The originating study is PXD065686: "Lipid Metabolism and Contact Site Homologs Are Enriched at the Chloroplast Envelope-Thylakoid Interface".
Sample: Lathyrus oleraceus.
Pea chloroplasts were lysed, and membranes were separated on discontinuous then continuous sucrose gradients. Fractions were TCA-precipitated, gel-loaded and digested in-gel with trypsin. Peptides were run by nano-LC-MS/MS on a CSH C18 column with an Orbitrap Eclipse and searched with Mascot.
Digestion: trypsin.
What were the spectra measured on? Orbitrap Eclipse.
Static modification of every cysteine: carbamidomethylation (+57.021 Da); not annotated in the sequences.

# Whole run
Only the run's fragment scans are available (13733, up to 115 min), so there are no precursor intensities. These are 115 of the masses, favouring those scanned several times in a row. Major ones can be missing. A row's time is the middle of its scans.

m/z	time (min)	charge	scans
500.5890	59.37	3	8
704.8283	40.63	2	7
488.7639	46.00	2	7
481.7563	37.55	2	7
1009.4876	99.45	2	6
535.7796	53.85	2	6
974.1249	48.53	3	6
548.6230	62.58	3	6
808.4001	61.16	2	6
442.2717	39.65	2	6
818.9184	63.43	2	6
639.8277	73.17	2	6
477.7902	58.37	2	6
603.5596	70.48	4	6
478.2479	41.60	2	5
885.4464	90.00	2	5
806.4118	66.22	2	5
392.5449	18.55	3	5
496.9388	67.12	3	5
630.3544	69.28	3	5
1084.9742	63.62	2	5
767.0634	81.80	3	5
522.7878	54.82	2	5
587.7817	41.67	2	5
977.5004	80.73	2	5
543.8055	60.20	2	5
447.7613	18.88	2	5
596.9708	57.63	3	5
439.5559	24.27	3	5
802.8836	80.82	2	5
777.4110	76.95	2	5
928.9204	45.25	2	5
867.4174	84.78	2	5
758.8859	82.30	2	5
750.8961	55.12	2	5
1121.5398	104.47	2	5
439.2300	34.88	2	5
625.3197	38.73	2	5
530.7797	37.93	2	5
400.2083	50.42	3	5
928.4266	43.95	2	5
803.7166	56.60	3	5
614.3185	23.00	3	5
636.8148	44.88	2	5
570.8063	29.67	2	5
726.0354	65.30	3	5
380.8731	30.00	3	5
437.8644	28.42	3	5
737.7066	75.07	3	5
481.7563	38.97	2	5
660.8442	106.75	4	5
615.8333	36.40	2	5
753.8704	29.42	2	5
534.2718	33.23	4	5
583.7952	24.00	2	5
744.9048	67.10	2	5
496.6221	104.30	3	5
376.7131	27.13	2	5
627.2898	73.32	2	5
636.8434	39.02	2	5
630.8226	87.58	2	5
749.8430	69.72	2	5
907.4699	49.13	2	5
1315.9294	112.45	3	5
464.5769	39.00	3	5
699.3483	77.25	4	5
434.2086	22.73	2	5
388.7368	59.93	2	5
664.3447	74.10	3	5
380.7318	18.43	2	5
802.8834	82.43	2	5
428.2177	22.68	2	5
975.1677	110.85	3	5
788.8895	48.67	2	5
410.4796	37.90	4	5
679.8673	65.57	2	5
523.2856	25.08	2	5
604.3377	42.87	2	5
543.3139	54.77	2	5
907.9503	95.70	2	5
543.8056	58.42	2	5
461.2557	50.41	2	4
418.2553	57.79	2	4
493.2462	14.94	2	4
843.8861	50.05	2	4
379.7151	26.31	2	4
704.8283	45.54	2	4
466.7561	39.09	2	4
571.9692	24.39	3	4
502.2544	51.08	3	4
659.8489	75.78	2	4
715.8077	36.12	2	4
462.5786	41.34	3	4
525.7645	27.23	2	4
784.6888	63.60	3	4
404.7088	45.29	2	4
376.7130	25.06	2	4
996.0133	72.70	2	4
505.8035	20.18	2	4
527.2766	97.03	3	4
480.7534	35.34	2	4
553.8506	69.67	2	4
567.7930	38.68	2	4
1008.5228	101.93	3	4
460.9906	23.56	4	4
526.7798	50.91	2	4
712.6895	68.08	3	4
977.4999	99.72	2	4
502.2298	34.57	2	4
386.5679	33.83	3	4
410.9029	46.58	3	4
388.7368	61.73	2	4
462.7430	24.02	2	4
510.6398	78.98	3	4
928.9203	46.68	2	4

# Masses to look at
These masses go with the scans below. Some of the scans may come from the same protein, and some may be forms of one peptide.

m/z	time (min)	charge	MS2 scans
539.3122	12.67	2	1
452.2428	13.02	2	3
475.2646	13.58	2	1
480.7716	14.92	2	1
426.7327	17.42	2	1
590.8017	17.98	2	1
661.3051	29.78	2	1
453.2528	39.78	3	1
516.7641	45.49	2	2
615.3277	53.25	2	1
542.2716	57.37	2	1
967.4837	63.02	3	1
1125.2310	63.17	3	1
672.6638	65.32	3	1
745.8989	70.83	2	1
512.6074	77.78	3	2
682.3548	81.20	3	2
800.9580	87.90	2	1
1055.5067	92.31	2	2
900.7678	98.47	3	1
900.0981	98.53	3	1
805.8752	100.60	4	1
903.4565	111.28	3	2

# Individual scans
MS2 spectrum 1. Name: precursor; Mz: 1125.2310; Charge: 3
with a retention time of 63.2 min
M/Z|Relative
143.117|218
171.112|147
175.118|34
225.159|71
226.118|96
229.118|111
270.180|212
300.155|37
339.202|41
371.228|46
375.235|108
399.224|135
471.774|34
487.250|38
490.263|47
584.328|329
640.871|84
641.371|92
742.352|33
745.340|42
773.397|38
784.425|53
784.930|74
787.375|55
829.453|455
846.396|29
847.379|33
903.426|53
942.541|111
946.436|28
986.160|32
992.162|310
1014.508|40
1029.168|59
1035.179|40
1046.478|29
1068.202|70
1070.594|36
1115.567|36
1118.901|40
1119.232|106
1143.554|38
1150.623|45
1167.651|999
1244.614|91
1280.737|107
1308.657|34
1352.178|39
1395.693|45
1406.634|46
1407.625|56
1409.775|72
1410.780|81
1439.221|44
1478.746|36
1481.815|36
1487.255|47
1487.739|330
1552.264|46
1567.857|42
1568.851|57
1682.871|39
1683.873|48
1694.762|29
Match: AVVEPSSSKEETTSSAVDSAELPQLPNKDISR isolated at M+2 [99%]
Interpreted peaks:
143.117  a2
171.112  b2
175.118  y1
226.118  int. PQ
229.118  int. VE
270.180  b3
339.202  int. LPQ
371.228  a4
375.235  y3
399.224  b4
471.774  y8^2
487.250  int. PSSSK
490.263  y4
584.328  y10^2
640.871  y11^2
641.371  y11^2 isotope
784.425  y14^2
784.930  y14^2 isotope
787.375  b16-NH3^2
829.453  y7
942.541  y8
946.436  b19^2
1014.508  b10
1046.478  b21^2
1070.594  y9
1118.901  parent-NH3^3
1119.232  parent-NH3^3 isotope
1143.554  b11
1150.623  y10-NH3
1167.651  y10
1244.614  b12
1280.737  y11
1409.775  y12
1410.780  y12 isotope
1478.746  y28-NH3^2
1487.255  y28^2
1567.857  y14
1568.851  y14 isotope
1682.871  y15
1683.873  y15 isotope

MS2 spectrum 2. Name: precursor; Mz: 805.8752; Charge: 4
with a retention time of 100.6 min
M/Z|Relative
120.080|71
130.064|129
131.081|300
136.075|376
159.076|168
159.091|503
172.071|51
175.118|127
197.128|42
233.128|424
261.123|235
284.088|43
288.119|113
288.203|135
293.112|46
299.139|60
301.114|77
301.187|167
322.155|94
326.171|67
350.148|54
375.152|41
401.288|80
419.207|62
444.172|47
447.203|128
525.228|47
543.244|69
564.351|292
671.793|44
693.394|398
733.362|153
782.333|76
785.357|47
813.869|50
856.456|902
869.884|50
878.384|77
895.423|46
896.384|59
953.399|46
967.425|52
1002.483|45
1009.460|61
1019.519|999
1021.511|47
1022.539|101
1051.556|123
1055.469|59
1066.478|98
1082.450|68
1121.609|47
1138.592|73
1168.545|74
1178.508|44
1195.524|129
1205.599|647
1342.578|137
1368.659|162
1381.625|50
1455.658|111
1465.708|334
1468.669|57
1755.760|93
Match: SAESSVLDAHTDEINGEPYWYYEYLIR [99%]
Interpreted peaks:
131.081  a2
136.075  imm Y
159.076  b2
159.091  imm W
172.071  int. NG
175.118  y1
233.128  int. PY-CO
261.123  int. PY
288.119  b3
288.203  y2
293.112  int. YE
301.114  int. NGE
322.155  int. YW-CO
350.148  int. YW
375.152  b4
401.288  y3
444.172  b5-H2O
447.203  int. PYW
543.244  b6-H2O
564.351  y4
671.793  b13^2
693.394  y5
733.362  y10^2
785.357  b15^2
813.869  b16^2
856.456  y6
878.384  b17^2
1019.519  y7
1195.524  b12-H2O
1205.599  y8
1342.578  b13
1368.659  y9
1455.658  b14
1465.708  y10
1755.760  b17

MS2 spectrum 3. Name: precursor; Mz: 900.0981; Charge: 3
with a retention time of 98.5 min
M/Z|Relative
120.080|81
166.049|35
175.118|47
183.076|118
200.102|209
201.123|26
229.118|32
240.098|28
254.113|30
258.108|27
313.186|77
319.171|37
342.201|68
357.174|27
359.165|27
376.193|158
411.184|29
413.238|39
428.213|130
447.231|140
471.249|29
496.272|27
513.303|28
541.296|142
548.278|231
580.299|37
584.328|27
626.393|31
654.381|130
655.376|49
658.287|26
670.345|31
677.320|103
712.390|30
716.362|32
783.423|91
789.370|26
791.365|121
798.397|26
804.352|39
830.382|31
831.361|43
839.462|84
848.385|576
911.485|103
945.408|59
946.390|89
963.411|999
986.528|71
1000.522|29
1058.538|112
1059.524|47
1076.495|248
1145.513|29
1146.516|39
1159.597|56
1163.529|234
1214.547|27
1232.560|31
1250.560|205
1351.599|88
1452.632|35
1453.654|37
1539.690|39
Match: AQLDLLEQFTSTTSSIN[Deamidated]GNETAGGSR [99%]
Interpreted peaks:
120.080  imm F
175.118  y1
183.076  b2-NH3
200.102  b2
201.123  int. SI
229.118  int. LD
240.098  int. EQ-H2O
258.108  int. EQ
313.186  b3
319.171  y3
342.201  int. LDL
357.174  int. QLD
359.165  y4-NH3
376.193  y4
411.184  b4-NH3
428.213  b4
447.231  y5
513.303  a5
541.296  b5
548.278  y6
654.381  b6
677.320  y7
783.423  b7
791.365  y8
831.361  y9-NH3
848.385  y9
911.485  b8
945.408  y10-H2O
946.390  y10-NH3
963.411  y10
1076.495  y11
1145.513  y12-H2O
1146.516  y12-H2O isotope
1159.597  b10
1163.529  y12
1250.560  y13
1351.599  y14
1539.690  y16

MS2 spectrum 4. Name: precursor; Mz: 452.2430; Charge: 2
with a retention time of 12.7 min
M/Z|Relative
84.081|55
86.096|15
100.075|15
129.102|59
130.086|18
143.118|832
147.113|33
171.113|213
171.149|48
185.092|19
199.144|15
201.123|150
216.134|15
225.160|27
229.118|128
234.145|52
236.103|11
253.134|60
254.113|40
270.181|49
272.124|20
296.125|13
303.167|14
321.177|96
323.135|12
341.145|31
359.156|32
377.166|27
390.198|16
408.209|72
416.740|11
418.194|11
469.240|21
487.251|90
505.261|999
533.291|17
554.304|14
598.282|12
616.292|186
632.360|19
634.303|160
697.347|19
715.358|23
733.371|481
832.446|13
Match: AVVEPSSSK [99%]
Interpreted peaks:
84.081  imm K-NH3
129.102  y1-H2O
130.086  y1-NH3
143.118  a2
147.113  y1
171.113  b2
171.149  int. VV-CO
185.092  int. PS
199.144  int. VV
201.123  int. VE-CO
216.134  y2-H2O
229.118  int. VE
234.145  y2
253.134  y5^2
254.113  int. PSS-H2O
270.181  b3
272.124  int. PSS
303.167  y3-H2O
321.177  y3
359.156  int. PSSS
390.198  y4-H2O
408.209  y4
487.251  y5-H2O
505.261  y5
616.292  y6-H2O
634.303  y6
715.358  y7-H2O
733.371  y7
832.446  y8

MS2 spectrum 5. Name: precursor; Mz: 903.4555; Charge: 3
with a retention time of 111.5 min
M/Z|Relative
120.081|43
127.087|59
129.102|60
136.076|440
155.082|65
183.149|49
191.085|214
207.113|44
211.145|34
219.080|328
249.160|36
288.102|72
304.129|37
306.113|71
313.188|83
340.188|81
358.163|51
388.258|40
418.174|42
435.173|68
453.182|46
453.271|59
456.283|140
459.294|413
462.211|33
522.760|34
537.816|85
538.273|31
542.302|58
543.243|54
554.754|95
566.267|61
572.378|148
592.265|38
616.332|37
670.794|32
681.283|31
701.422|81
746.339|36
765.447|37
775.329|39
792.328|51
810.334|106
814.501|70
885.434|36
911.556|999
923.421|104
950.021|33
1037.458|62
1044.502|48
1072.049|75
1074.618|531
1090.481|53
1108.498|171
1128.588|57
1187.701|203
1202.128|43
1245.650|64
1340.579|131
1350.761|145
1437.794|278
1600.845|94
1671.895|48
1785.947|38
Match: M[Oxidation]ASFIDEINAYSYLYPLELPSKK [99%]
Interpreted peaks:
120.081  imm F
129.102  y1-H2O
136.076  imm Y
155.082  b2-CH4SO
183.149  int. PL-CO
191.085  a2
211.145  int. PL
219.080  b2
288.102  b3-H2O
306.113  b3
313.188  int. PSK
340.188  int. PLE
358.163  int. IDE
435.173  b4-H2O
453.182  b4
453.271  int. PLEL
456.283  y8^2
459.294  y4
537.816  y9^2
538.273  a5
566.267  b5
572.378  y5
681.283  b6
701.422  y6
746.339  b7-CH4SO
792.328  b7-H2O
810.334  b7
814.501  y7
911.556  y8
923.421  b8
950.021  y16^2
1037.458  b9
1044.502  b10-CH4SO
1072.049  y18^2
1074.618  y9
1090.481  b10-H2O
1108.498  b10
1128.588  y19^2
1187.701  y10
1202.128  y20^2
1245.650  y21^2
1340.579  b12-H2O
1350.761  y11
1437.794  y12
1600.845  y13
1671.895  y14
1785.947  y15

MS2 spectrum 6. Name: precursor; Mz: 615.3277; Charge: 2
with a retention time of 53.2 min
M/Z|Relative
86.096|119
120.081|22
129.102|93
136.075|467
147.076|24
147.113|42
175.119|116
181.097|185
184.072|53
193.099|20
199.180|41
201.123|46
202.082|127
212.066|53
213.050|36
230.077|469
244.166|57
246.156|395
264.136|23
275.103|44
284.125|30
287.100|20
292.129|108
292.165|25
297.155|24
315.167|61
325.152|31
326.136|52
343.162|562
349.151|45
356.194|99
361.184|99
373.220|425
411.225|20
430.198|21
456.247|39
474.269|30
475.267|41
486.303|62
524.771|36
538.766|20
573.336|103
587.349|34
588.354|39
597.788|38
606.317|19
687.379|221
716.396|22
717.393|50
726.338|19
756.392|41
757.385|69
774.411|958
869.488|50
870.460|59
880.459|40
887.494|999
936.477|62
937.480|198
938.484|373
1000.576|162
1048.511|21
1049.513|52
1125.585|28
Match: NDILSNSIPTR [99%]
Interpreted peaks:
86.096  imm L/I
175.119  y1
201.123  int. LS
202.082  a2
212.066  b2-H2O
213.050  b2-NH3
230.077  b2
315.167  a3
325.152  b3-H2O
326.136  b3-NH3
343.162  b3
356.194  y3-NH3
373.220  y3
456.247  b4
486.303  y4
573.336  y5
606.317  parent-H2O^2
687.379  y6
726.338  b7-H2O
757.385  y7-NH3
774.411  y7
869.488  y8-H2O
870.460  y8-NH3
887.494  y8
936.477  b9-H2O
1000.576  y9

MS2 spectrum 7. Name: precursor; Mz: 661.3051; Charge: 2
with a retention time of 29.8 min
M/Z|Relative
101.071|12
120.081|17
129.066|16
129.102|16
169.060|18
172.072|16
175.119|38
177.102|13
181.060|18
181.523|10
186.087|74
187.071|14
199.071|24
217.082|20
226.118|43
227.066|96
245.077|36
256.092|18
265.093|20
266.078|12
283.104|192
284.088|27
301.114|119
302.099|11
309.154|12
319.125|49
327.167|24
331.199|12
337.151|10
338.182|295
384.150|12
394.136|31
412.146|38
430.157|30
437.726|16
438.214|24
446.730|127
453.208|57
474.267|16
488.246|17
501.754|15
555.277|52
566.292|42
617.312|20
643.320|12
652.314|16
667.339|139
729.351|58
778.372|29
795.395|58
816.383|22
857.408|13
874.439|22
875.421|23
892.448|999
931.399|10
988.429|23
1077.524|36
Match: EDGQPQTLDYR [99%]
Interpreted peaks:
101.071  imm Q
175.119  y1
186.087  int. GQ
217.082  a2
226.118  int. QP
227.066  b2-H2O
245.077  b2
284.088  b3-H2O
301.114  int. DGQ
302.099  b3
309.154  int. PQT-H2O
327.167  int. PQT
338.182  y2
412.146  b4-H2O
430.157  b4
437.726  y7-H2O^2
438.214  y7-NH3^2
446.730  y7^2
453.208  y3
501.754  y8-H2O^2
555.277  int. PQTLD
566.292  y4
667.339  y5
778.372  y6-NH3
795.395  y6
874.439  y7-H2O
875.421  y7-NH3
892.448  y7
1077.524  y9

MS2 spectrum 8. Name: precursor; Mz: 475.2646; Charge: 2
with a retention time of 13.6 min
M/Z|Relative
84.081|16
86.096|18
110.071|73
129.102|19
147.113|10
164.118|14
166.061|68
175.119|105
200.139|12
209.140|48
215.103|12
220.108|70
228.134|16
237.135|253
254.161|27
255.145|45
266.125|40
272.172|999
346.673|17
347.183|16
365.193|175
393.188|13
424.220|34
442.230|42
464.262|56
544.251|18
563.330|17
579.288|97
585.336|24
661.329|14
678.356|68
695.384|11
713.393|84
Match: VHQVVDPR [99%]
Interpreted peaks:
110.071  imm H
175.119  y1
200.139  int. QV-CO
209.140  a2
215.103  int. VD
228.134  int. QV
237.135  b2
254.161  y2-H2O
255.145  y2-NH3
266.125  int. HQ
272.172  y2
347.183  b3-H2O
365.193  b3
442.230  int. QVVD
464.262  b4
563.330  b5
585.336  y5
661.329  b6-NH3
678.356  b6
695.384  y6-H2O
713.393  y6

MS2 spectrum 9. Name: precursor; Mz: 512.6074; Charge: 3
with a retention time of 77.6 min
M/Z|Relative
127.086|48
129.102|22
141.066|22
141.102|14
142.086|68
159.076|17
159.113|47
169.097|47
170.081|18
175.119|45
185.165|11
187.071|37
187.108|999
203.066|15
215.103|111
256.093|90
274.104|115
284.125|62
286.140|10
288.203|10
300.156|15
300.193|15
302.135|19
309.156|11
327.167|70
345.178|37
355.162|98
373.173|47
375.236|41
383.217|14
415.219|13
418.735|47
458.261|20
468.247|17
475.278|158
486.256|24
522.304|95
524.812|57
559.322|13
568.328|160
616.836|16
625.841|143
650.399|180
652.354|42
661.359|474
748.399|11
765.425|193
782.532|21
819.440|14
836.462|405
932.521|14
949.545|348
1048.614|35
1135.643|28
Match: DVADSVLADKFSLR [99%]
Interpreted peaks:
159.076  int. AD-CO
175.119  y1
187.071  int. AD
187.108  a2
203.066  int. DS
215.103  b2
256.093  int. ADS-H2O
274.104  int. ADS
284.125  int. DSV-H2O
286.140  b3
288.203  y2
300.156  int. LAD
300.193  int. SVL
302.135  int. DSV
373.173  int. VADS
375.236  y3
383.217  y6^2
415.219  int. DSVL
418.735  y7^2
475.278  y8^2
522.304  y4
524.812  y9^2
559.322  y10-H2O^2
568.328  y10^2
616.836  y11-H2O^2
625.841  y11^2
650.399  y5
652.354  y12-H2O^2
661.359  y12^2
748.399  y6-NH3
765.425  y6
819.440  y7-NH3
836.462  y7
932.521  y8-NH3
949.545  y8
1048.614  y9
1135.643  y10

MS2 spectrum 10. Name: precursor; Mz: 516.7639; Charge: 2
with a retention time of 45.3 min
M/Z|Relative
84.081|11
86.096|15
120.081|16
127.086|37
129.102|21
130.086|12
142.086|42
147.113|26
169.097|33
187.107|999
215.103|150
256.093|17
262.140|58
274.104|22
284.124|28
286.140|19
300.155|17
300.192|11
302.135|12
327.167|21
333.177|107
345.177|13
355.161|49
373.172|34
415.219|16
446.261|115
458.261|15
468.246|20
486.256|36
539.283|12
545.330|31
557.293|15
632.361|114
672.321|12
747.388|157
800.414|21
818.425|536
Against scan 9, the neutral mass is about 503.29 Da lighter. Recurring here: scan 9's b2 and b3. Shifted by that mass: that scan's y5 to 147.113 (y1 here), y6 to 262.140 (y2 here), y7 to 333.177 (y3 here), y8 to 446.261 (y4 here), y9 to 545.330 (y5 here).
Match: DVADSVLADK [99%]
Interpreted peaks:
84.081  imm K-NH3
86.096  imm L/I
129.102  y1-H2O
130.086  y1-NH3
147.113  y1
187.107  a2
215.103  b2
256.093  int. ADS-H2O
262.140  y2
274.104  int. ADS
284.124  int. DSV-H2O
286.140  b3
300.155  int. LAD
300.192  int. SVL
302.135  int. DSV
333.177  y3
373.172  int. VADS
415.219  int. DSVL
446.261  y4
545.330  y5
632.361  y6
747.388  y7
800.414  y8-H2O
818.425  y8

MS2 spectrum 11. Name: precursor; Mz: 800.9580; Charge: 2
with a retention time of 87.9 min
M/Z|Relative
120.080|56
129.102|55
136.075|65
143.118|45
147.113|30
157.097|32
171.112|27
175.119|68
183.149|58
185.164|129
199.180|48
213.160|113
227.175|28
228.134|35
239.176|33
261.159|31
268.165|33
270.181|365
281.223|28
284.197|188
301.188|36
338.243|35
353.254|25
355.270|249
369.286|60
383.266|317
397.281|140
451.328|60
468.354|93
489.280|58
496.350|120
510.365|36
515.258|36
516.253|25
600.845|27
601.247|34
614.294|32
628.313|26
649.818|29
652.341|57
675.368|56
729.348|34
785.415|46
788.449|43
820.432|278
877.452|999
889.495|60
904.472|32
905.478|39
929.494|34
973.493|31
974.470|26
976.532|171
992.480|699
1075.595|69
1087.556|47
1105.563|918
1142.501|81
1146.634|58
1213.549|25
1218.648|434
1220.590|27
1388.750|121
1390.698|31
Match: VLGLILDGPAYSAGVR [99%]
Interpreted peaks:
129.102  int. GV-CO
136.075  imm Y
143.118  int. LG-CO
157.097  int. GV
171.112  int. LG
175.119  y1
185.164  a2
199.180  int. LI-CO
213.160  b2
227.175  int. LI
228.134  int. AGV
270.181  b3
284.197  int. LGL
355.270  a4
383.266  b4
397.281  int. LGLI
468.354  a5
489.280  y5
496.350  b5
652.341  y6
820.432  y8
877.452  y9
974.470  y10-H2O
992.480  y10
1087.556  y11-H2O
1105.563  y11
1218.648  y12
1388.750  y14

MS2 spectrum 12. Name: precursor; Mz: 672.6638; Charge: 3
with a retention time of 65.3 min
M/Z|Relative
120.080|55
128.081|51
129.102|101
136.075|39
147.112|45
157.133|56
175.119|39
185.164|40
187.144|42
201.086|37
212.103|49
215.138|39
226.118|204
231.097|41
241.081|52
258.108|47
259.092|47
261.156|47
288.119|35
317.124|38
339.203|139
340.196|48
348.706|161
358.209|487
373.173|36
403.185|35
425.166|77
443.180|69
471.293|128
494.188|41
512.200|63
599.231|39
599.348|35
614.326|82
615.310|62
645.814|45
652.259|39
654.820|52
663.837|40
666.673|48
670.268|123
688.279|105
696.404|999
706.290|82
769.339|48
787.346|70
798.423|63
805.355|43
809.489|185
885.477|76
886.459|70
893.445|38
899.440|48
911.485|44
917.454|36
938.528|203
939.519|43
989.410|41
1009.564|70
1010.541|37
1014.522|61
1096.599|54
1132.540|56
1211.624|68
Match: EETTSSAVDSAELPQLPNK [99%]
Interpreted peaks:
129.102  y1-H2O
147.112  y1
201.086  int. AE
212.103  int. PN
226.118  int. PQ
231.097  a2
241.081  b2-H2O
259.092  b2
261.156  y2
288.119  int. SAE
339.203  int. LPQ
340.196  y3-H2O
348.706  y6^2
358.209  y3
373.173  int. SAVD
443.180  b4-H2O
471.293  y4
599.348  y5
688.279  b7-H2O
696.404  y6
706.290  b7
787.346  b8-H2O
805.355  b8
809.489  y7
938.528  y8
989.410  b10-H2O
1009.564  y9
1096.599  y10
1211.624  y11

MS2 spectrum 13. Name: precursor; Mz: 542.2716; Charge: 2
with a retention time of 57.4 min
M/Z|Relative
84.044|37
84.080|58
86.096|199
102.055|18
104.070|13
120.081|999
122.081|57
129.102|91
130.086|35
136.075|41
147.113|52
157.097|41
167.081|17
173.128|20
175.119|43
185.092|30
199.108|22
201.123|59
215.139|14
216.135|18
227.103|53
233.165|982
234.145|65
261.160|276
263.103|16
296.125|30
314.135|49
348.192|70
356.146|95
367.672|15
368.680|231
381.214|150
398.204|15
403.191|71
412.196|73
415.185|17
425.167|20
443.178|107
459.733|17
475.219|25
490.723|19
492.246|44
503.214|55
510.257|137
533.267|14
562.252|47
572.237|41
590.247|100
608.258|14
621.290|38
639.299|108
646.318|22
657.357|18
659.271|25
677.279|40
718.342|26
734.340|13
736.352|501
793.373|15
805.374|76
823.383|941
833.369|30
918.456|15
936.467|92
Match: FLSPEEFSK [99%]
Interpreted peaks:
84.044  imm E-H2O
84.080  imm K-NH3
86.096  imm L/I
102.055  imm E
120.081  imm F
129.102  y1-H2O
130.086  y1-NH3
147.113  y1
157.097  int. SP-CO
167.081  int. SP-H2O
173.128  int. LS-CO
185.092  int. SP
199.108  int. PE-CO
201.123  int. LS
216.135  y2-H2O
227.103  int. PE
233.165  a2
234.145  y2
261.160  b2
296.125  int. SPE-H2O
314.135  int. SPE
348.192  b3
356.146  int. PEE
368.680  y6^2
381.214  y3
403.191  y7-H2O^2
412.196  y7^2
443.178  int. SPEE
459.733  y8-H2O^2
492.246  y4-H2O
503.214  int. PEEF
510.257  y4
533.267  parent-H2O^2
590.247  int. PEEFS
621.290  y5-H2O
639.299  y5
718.342  y6-H2O
736.352  y6
805.374  y7-H2O
823.383  y7
918.456  y8-H2O
936.467  y8

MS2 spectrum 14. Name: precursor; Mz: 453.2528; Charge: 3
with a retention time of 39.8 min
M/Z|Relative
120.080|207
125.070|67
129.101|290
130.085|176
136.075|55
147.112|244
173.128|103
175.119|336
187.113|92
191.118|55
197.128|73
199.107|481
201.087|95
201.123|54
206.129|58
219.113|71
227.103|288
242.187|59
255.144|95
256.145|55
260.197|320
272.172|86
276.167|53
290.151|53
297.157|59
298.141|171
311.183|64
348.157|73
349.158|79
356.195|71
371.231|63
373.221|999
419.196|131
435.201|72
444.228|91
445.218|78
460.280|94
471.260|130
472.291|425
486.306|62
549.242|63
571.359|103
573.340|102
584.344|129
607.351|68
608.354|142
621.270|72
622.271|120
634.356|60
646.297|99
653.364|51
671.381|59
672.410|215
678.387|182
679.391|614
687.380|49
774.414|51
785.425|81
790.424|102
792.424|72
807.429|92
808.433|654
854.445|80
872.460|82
Against scan 6, the neutral mass is about 128.10 Da heavier. Shared peaks include that scan's y1, y3, y4, y5, y6 and y7. Shifted by that mass: that scan's b3 to 471.260 (b4 here), b4 to 584.344 (b5 here).
Match: KNDILSNSIPTR [99%]
Interpreted peaks:
175.119  y1
187.113  y3^2
276.167  y2
356.195  y3-NH3
373.221  y3
471.260  b4
486.306  y4
573.340  y5
584.344  b5
653.364  b6-H2O
671.381  b6
687.380  y6
774.414  y7
785.425  b7
854.445  b8-H2O
872.460  b8

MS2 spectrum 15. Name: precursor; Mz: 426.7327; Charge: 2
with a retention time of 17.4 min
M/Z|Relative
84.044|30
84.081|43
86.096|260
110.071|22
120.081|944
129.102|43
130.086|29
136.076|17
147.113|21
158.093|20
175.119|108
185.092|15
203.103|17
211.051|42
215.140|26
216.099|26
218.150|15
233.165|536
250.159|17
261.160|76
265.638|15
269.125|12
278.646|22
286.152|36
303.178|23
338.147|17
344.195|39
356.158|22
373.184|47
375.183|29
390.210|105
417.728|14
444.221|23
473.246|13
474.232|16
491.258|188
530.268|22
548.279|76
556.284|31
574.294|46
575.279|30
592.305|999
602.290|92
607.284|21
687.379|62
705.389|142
Match: FLTTSQR [99%]
Interpreted peaks:
84.044  imm Q-NH3
86.096  imm L/I
120.081  imm F
158.093  y1-NH3
175.119  y1
185.092  int. TT-H2O
203.103  int. TT
215.140  int. LT
216.099  int. SQ
233.165  a2
261.160  b2
286.152  y2-NH3
303.178  y2
344.195  b3-H2O
373.184  y3-NH3
390.210  y3
417.728  parent-H2O^2
473.246  y4-H2O
474.232  y4-NH3
491.258  y4
574.294  y5-H2O
575.279  y5-NH3
592.305  y5
687.379  y6-H2O
705.389  y6

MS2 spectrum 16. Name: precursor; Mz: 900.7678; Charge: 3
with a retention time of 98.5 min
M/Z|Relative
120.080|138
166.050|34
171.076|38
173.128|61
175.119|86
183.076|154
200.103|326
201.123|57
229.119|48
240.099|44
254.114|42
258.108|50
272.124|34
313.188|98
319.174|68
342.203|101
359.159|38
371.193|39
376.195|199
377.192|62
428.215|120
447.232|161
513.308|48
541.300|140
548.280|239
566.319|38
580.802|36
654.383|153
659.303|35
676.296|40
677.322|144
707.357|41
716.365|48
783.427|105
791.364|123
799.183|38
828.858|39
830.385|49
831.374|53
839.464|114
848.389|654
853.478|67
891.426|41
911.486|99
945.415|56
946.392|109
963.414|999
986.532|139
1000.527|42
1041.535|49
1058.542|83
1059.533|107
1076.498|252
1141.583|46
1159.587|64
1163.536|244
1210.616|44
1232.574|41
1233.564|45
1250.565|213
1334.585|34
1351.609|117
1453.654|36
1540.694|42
Match: AQLDLLEQFTSTTSSIN[Deamidated]GNETAGGSR isolated at M+2 [90%]
Interpreted peaks:
120.080  imm F
173.128  int. SI-CO
175.119  y1
183.076  b2-NH3
200.103  b2
201.123  int. SI
229.119  int. LD
240.099  int. EQ-H2O
258.108  int. EQ
313.188  b3
319.174  y3
342.203  int. LDL
359.159  int. ETAG
371.193  int. LEQ
376.195  y4
428.215  b4
447.232  y5
513.308  a5
541.300  b5
548.280  y6
654.383  b6
677.322  y7
783.427  b7
791.364  y8
830.385  y9-H2O
848.389  y9
911.486  b8
946.392  y10-NH3
963.414  y10
1041.535  b9-NH3
1076.498  y11
1141.583  b10-H2O
1163.536  y12
1250.565  y13
1334.585  y14-NH3
1351.609  y14

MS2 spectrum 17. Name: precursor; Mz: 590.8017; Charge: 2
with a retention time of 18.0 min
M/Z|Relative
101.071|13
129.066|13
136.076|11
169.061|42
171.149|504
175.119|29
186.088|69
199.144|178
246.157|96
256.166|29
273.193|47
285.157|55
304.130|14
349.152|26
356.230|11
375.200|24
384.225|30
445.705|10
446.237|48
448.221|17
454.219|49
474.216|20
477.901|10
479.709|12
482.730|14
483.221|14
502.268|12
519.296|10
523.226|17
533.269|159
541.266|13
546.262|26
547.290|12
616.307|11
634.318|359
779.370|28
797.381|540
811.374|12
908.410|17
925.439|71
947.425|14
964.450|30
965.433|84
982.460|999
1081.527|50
Match: VVGQYTSAEAR [99%]
Interpreted peaks:
101.071  imm Q
136.076  imm Y
171.149  a2
175.119  y1
186.088  int. GQ
199.144  b2
246.157  y2
256.166  b3
285.157  int. VGQ
349.152  int. GQY
356.230  a4
375.200  y3
384.225  b4
446.237  y4
448.221  int. VGQY
454.219  y8-H2O^2
482.730  y9-H2O^2
483.221  y9-NH3^2
519.296  a5
533.269  y5
541.266  y10^2
547.290  b5
616.307  y6-H2O
634.318  y6
779.370  y7-H2O
797.381  y7
908.410  y8-NH3
925.439  y8
964.450  y9-H2O
965.433  y9-NH3
982.460  y9
1081.527  y10

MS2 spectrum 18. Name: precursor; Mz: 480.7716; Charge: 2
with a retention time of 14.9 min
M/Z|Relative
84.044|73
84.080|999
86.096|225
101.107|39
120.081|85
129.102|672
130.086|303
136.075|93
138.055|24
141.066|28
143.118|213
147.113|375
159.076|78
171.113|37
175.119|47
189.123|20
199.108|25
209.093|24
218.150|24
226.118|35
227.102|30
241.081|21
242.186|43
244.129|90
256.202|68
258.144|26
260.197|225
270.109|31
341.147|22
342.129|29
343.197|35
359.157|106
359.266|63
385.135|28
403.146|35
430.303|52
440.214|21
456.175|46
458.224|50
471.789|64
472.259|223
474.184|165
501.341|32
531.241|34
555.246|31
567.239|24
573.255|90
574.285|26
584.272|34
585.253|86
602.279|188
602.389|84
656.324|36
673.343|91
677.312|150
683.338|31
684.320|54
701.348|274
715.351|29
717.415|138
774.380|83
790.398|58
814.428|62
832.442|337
Match: KDDTAAVLK [99%]
Interpreted peaks:
84.080  imm K-NH3
86.096  imm L/I
101.107  a1
129.102  y1-H2O
130.086  y1-NH3
143.118  int. AV-CO
147.113  y1
171.113  int. AV
226.118  b2-H2O
227.102  b2-NH3
242.186  y2-H2O
244.129  b2
260.197  y2
341.147  b3-H2O
342.129  b3-NH3
343.197  int. TAAV
359.157  b3
359.266  y3
403.146  int. DDTA
430.303  y4
472.259  parent-NH3^2
501.341  y5
531.241  b5
574.285  a6
584.272  b6-H2O
585.253  b6-NH3
602.279  b6
602.389  y6
683.338  b7-H2O
684.320  b7-NH3
701.348  b7
717.415  y7
814.428  b8
832.442  y8

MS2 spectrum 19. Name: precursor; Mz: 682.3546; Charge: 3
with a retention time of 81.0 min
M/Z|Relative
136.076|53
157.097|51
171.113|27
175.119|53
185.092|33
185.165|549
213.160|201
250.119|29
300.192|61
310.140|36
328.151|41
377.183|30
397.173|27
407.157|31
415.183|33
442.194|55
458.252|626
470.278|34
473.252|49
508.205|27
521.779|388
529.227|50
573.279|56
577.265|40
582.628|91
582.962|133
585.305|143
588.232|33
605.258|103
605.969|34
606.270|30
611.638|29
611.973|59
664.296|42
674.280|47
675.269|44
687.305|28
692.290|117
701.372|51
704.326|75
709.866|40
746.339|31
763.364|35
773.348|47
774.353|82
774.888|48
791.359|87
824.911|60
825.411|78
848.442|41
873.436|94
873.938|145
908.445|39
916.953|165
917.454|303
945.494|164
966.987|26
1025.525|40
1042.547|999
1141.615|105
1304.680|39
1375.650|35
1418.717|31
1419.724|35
Match: LVSPTENYVPPFKDPWR [99%]
Interpreted peaks:
136.076  imm Y
157.097  int. SP-CO
175.119  y1
185.092  int. SP
185.165  a2
213.160  b2
300.192  b3
310.140  int. PTE-H2O
328.151  int. PTE
377.183  int. NYV
407.157  int. ENY
415.183  int. SPTE
442.194  int. PTEN
458.252  y3
470.278  int. PPFK
473.252  y7^2
508.205  int. TENY
521.779  y8^2
573.279  y4
582.628  y14^3
582.962  y14^3 isotope
585.305  int. PPFKD
605.258  int. PTENY
611.638  y15^3
611.973  y15^3 isotope
701.372  y5
704.326  int. PTENYV
709.866  y11^2
824.911  y13^2
825.411  y13^2 isotope
848.442  y6
873.436  y14^2
873.938  y14^2 isotope
908.445  y15-NH3^2
916.953  y15^2
917.454  y15^2 isotope
945.494  y7
1025.525  y8-NH3
1042.547  y8
1141.615  y9
1304.680  y10
1418.717  y11
1419.724  y11 isotope

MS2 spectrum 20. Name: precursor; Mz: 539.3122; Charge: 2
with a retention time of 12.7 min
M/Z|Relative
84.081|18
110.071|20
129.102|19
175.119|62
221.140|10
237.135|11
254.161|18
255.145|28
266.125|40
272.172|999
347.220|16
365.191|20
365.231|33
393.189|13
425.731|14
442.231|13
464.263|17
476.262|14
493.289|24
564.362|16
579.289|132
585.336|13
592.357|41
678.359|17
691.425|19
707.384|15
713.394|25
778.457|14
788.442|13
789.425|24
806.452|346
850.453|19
Against scan 8, the neutral mass is about 128.10 Da heavier. Shared peaks include scan 8's y1, y2, y5 and y6. Moved by the same mass: that scan's b2 to 365.231 (b3 here), b3 to 493.289 (b4 here), b4 to 592.357 (b5 here), b5 to 691.425 (b6 here), b6 to 806.452 (b7 here).
Match: KVHQVVDPR [99%]
Interpreted peaks:
84.081  imm K-NH3
110.071  imm H
175.119  y1
237.135  int. VH
254.161  y2-H2O
255.145  y2-NH3
266.125  int. HQ
272.172  y2
347.220  b3-H2O
365.191  int. VHQ
365.231  b3
425.731  y7^2
442.231  int. QVVD
464.263  int. VHQV
476.262  b4-NH3
493.289  b4
564.362  a5
585.336  y5
592.357  b5
691.425  b6
713.394  y6
778.457  a7
788.442  b7-H2O
789.425  b7-NH3
806.452  b7
850.453  y7

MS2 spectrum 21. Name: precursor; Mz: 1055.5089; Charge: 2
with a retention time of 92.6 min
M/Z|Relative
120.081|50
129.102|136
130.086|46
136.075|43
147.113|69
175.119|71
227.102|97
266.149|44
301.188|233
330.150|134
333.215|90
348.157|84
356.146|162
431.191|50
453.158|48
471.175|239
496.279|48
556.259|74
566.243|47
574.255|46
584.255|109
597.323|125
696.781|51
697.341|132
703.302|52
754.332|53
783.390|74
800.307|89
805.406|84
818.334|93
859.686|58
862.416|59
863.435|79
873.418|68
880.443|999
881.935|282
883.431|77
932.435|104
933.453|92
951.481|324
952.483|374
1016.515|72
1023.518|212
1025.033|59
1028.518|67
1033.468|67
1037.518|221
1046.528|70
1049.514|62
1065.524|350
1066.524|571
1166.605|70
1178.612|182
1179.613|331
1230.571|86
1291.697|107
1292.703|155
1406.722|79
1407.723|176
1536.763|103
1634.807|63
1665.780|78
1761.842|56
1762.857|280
Match: none found

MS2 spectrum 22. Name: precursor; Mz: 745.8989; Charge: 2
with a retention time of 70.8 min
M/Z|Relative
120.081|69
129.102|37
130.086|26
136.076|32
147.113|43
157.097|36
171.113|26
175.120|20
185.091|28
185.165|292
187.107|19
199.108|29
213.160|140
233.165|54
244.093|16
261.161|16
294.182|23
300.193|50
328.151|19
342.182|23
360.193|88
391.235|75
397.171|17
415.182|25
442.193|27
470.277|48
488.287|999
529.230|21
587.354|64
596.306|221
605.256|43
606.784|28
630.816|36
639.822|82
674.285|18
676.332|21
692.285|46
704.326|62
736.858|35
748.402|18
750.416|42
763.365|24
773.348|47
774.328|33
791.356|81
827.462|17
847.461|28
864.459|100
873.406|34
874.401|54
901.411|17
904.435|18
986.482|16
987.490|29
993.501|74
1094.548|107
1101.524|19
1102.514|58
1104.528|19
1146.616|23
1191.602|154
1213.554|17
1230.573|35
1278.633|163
Compared with scan 19, this peptide measures about 554.26 Da lighter. Shared peaks include scan 19's b2 and b3. Moved by the same mass: scan 19's y5 to 147.113 (y1 here), y6 to 294.182 (y2 here), y7 to 391.235 (y3 here), y8 to 488.287 (y4 here), y9 to 587.354 (y5 here).
Match: LVSPTENYVPPFK [99%]
Interpreted peaks:
120.081  imm F
129.102  y1-H2O
130.086  y1-NH3
136.076  imm Y
147.113  y1
157.097  int. SP-CO
171.113  int. PT-CO
185.091  int. SP
185.165  a2
187.107  int. VS
199.108  int. PT
213.160  b2
244.093  int. EN
294.182  y2
300.193  b3
328.151  int. PTE
342.182  int. PPF
360.193  int. YVP
391.235  y3
415.182  int. SPTE
442.193  int. PTEN
470.277  y4-H2O
488.287  y4
587.354  y5
596.306  y10^2
605.256  int. PTENY
630.816  y11-H2O^2
639.822  y11^2
704.326  int. PTENYV
750.416  y6
864.459  y7
904.435  b8
986.482  b9-NH3
993.501  y8
1094.548  y9
1191.602  y10
1278.633  y11

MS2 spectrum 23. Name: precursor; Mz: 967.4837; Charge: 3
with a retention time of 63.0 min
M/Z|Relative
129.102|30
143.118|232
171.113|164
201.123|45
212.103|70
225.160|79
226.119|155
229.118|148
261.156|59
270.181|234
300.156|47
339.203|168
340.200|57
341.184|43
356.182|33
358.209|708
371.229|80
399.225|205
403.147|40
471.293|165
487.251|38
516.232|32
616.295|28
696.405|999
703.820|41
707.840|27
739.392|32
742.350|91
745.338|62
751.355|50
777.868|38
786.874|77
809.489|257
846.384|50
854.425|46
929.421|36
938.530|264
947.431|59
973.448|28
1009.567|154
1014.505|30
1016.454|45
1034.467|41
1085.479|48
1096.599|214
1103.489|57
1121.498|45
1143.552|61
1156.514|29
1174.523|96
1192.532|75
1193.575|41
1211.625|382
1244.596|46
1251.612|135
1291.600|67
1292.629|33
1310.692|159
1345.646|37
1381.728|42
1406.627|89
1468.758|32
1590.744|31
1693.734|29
Against scan 12, this peptide measures about 884.46 Da heavier. Recurring here: that scan's y3, y4, y6, y7, y8, y9, y10 and y11. Moved by the same mass: that scan's b2 to 1143.552 (b11 here), b7 to 1590.744 (b16 here).
Match: AVVEPSSSKEETTSSAVDSAELPQLPNK [99%]
Interpreted peaks:
129.102  y1-H2O
143.118  a2
171.113  b2
201.123  int. VE-CO
212.103  int. PN
226.119  int. PQ
229.118  int. VE
261.156  y2
270.181  b3
339.203  int. LPQ
340.200  y3-H2O
341.184  y3-NH3
358.209  y3
371.229  a4
399.225  b4
403.147  int. DSAE
471.293  y4
487.251  int. PSSSK
616.295  int. PSSSKE
696.405  y6
707.840  b14-H2O^2
751.355  b15-H2O^2
786.874  b16-H2O^2
809.489  y7
938.530  y8
973.448  b20-NH3^2
1009.567  y9
1014.505  b10
1096.599  y10
1143.552  b11
1211.625  y11
1244.596  b12
1251.612  y24^2
1310.692  y12
1345.646  b13
1381.728  y13
1468.758  y14
1590.744  b16

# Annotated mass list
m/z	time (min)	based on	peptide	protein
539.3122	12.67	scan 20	KVHQVVDPR	Thioredoxin-like protein HCF164, chloroplastic (A0A9D4YHQ4)
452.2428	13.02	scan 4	AVVEPSSSK	Thioredoxin-like protein HCF164, chloroplastic (A0A9D4YHQ4)
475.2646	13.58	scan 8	VHQVVDPR	Thioredoxin-like protein HCF164, chloroplastic (A0A9D4YHQ4)
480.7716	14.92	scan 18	KDDTAAVLK	adenylate kinase (A0A9D5AS10)
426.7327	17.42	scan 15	FLTTSQR	Uncharacterized protein (A0A9D4Y549)
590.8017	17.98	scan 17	VVGQYTSAEAR	Thioredoxin-like protein HCF164, chloroplastic (A0A9D4YHQ4)
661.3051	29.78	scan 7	EDGQPQTLDYR	inorganic diphosphatase (A0A9D5BRC8)
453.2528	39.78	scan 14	KNDILSNSIPTR	C-terminal processing peptidase (A0A9D4VIZ7)
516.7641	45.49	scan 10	DVADSVLADK	PsbP domain-containing protein 5 (A0A9D5AFB2)
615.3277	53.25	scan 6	NDILSNSIPTR	C-terminal processing peptidase (A0A9D4VIZ7)
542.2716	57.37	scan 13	FLSPEEFSK	C-terminal processing peptidase (A0A9D4VIZ7)
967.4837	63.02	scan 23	AVVEPSSSKEETTSSAVDSAELPQLPNK	Thioredoxin-like protein HCF164, chloroplastic (A0A9D4YHQ4)
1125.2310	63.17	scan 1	AVVEPSSSKEETTSSAVDSAELPQLPNKDISR isolated at M+2	Thioredoxin-like protein HCF164, chloroplastic (A0A9D4YHQ4)
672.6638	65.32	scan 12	EETTSSAVDSAELPQLPNK	Thioredoxin-like protein HCF164, chloroplastic (A0A9D4YHQ4)
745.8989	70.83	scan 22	LVSPTENYVPPFK	PsbP domain-containing protein 5 (A0A9D5AFB2)
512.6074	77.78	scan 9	DVADSVLADKFSLR	PsbP domain-containing protein 5 (A0A9D5AFB2)
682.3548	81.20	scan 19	LVSPTENYVPPFKDPWR	PsbP domain-containing protein 5 (A0A9D5AFB2)
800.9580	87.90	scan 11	VLGLILDGPAYSAGVR	C-terminal processing peptidase (A0A9D4VIZ7)
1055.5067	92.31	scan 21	not assigned	-
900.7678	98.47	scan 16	AQLDLLEQFTSTTSSIN[Deamidated]GNETAGGSR isolated at M+2	Uncharacterized protein (A0A9D4Y549)
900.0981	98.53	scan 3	AQLDLLEQFTSTTSSIN[Deamidated]GNETAGGSR	Uncharacterized protein (A0A9D4Y549)
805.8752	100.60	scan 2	SAESSVLDAHTDEINGEPYWYYEYLIR	PsbP domain-containing protein 5 (A0A9D5AFB2)
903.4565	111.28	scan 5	M[Oxidation]ASFIDEINAYSYLYPLELPSKK	PsbP domain-containing protein 5 (A0A9D5AFB2)

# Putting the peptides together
- Scans 1, 4, 8, 12, 17, 20 and 23: 7 peptides of Thioredoxin-like protein HCF164, chloroplastic (KIW84_024809, A0A9D4YHQ4). These scans cover residues 64-95 and 238-257 of its 260 residues.
- Scans 2, 5, 9, 10, 19 and 22: 6 peptides of PsbP domain-containing protein 5 (KIW84_050957, A0A9D5AFB2). These scans cover residues 267-289, 354-367, 374-400 and 455-471 of its 473 residues.
- Scans 3, 15 and 16: 2 peptides of Uncharacterized protein (KIW84_020459, A0A9D4Y549). These scans cover residues 67-92 and 126-132 of its 181 residues.
- Scans 6, 11, 13 and 14: 4 peptides of C-terminal processing peptidase (KIW84_071701, A0A9D4VIZ7). These scans cover residues 128-139, 160-168 and 195-210 of its 466 residues.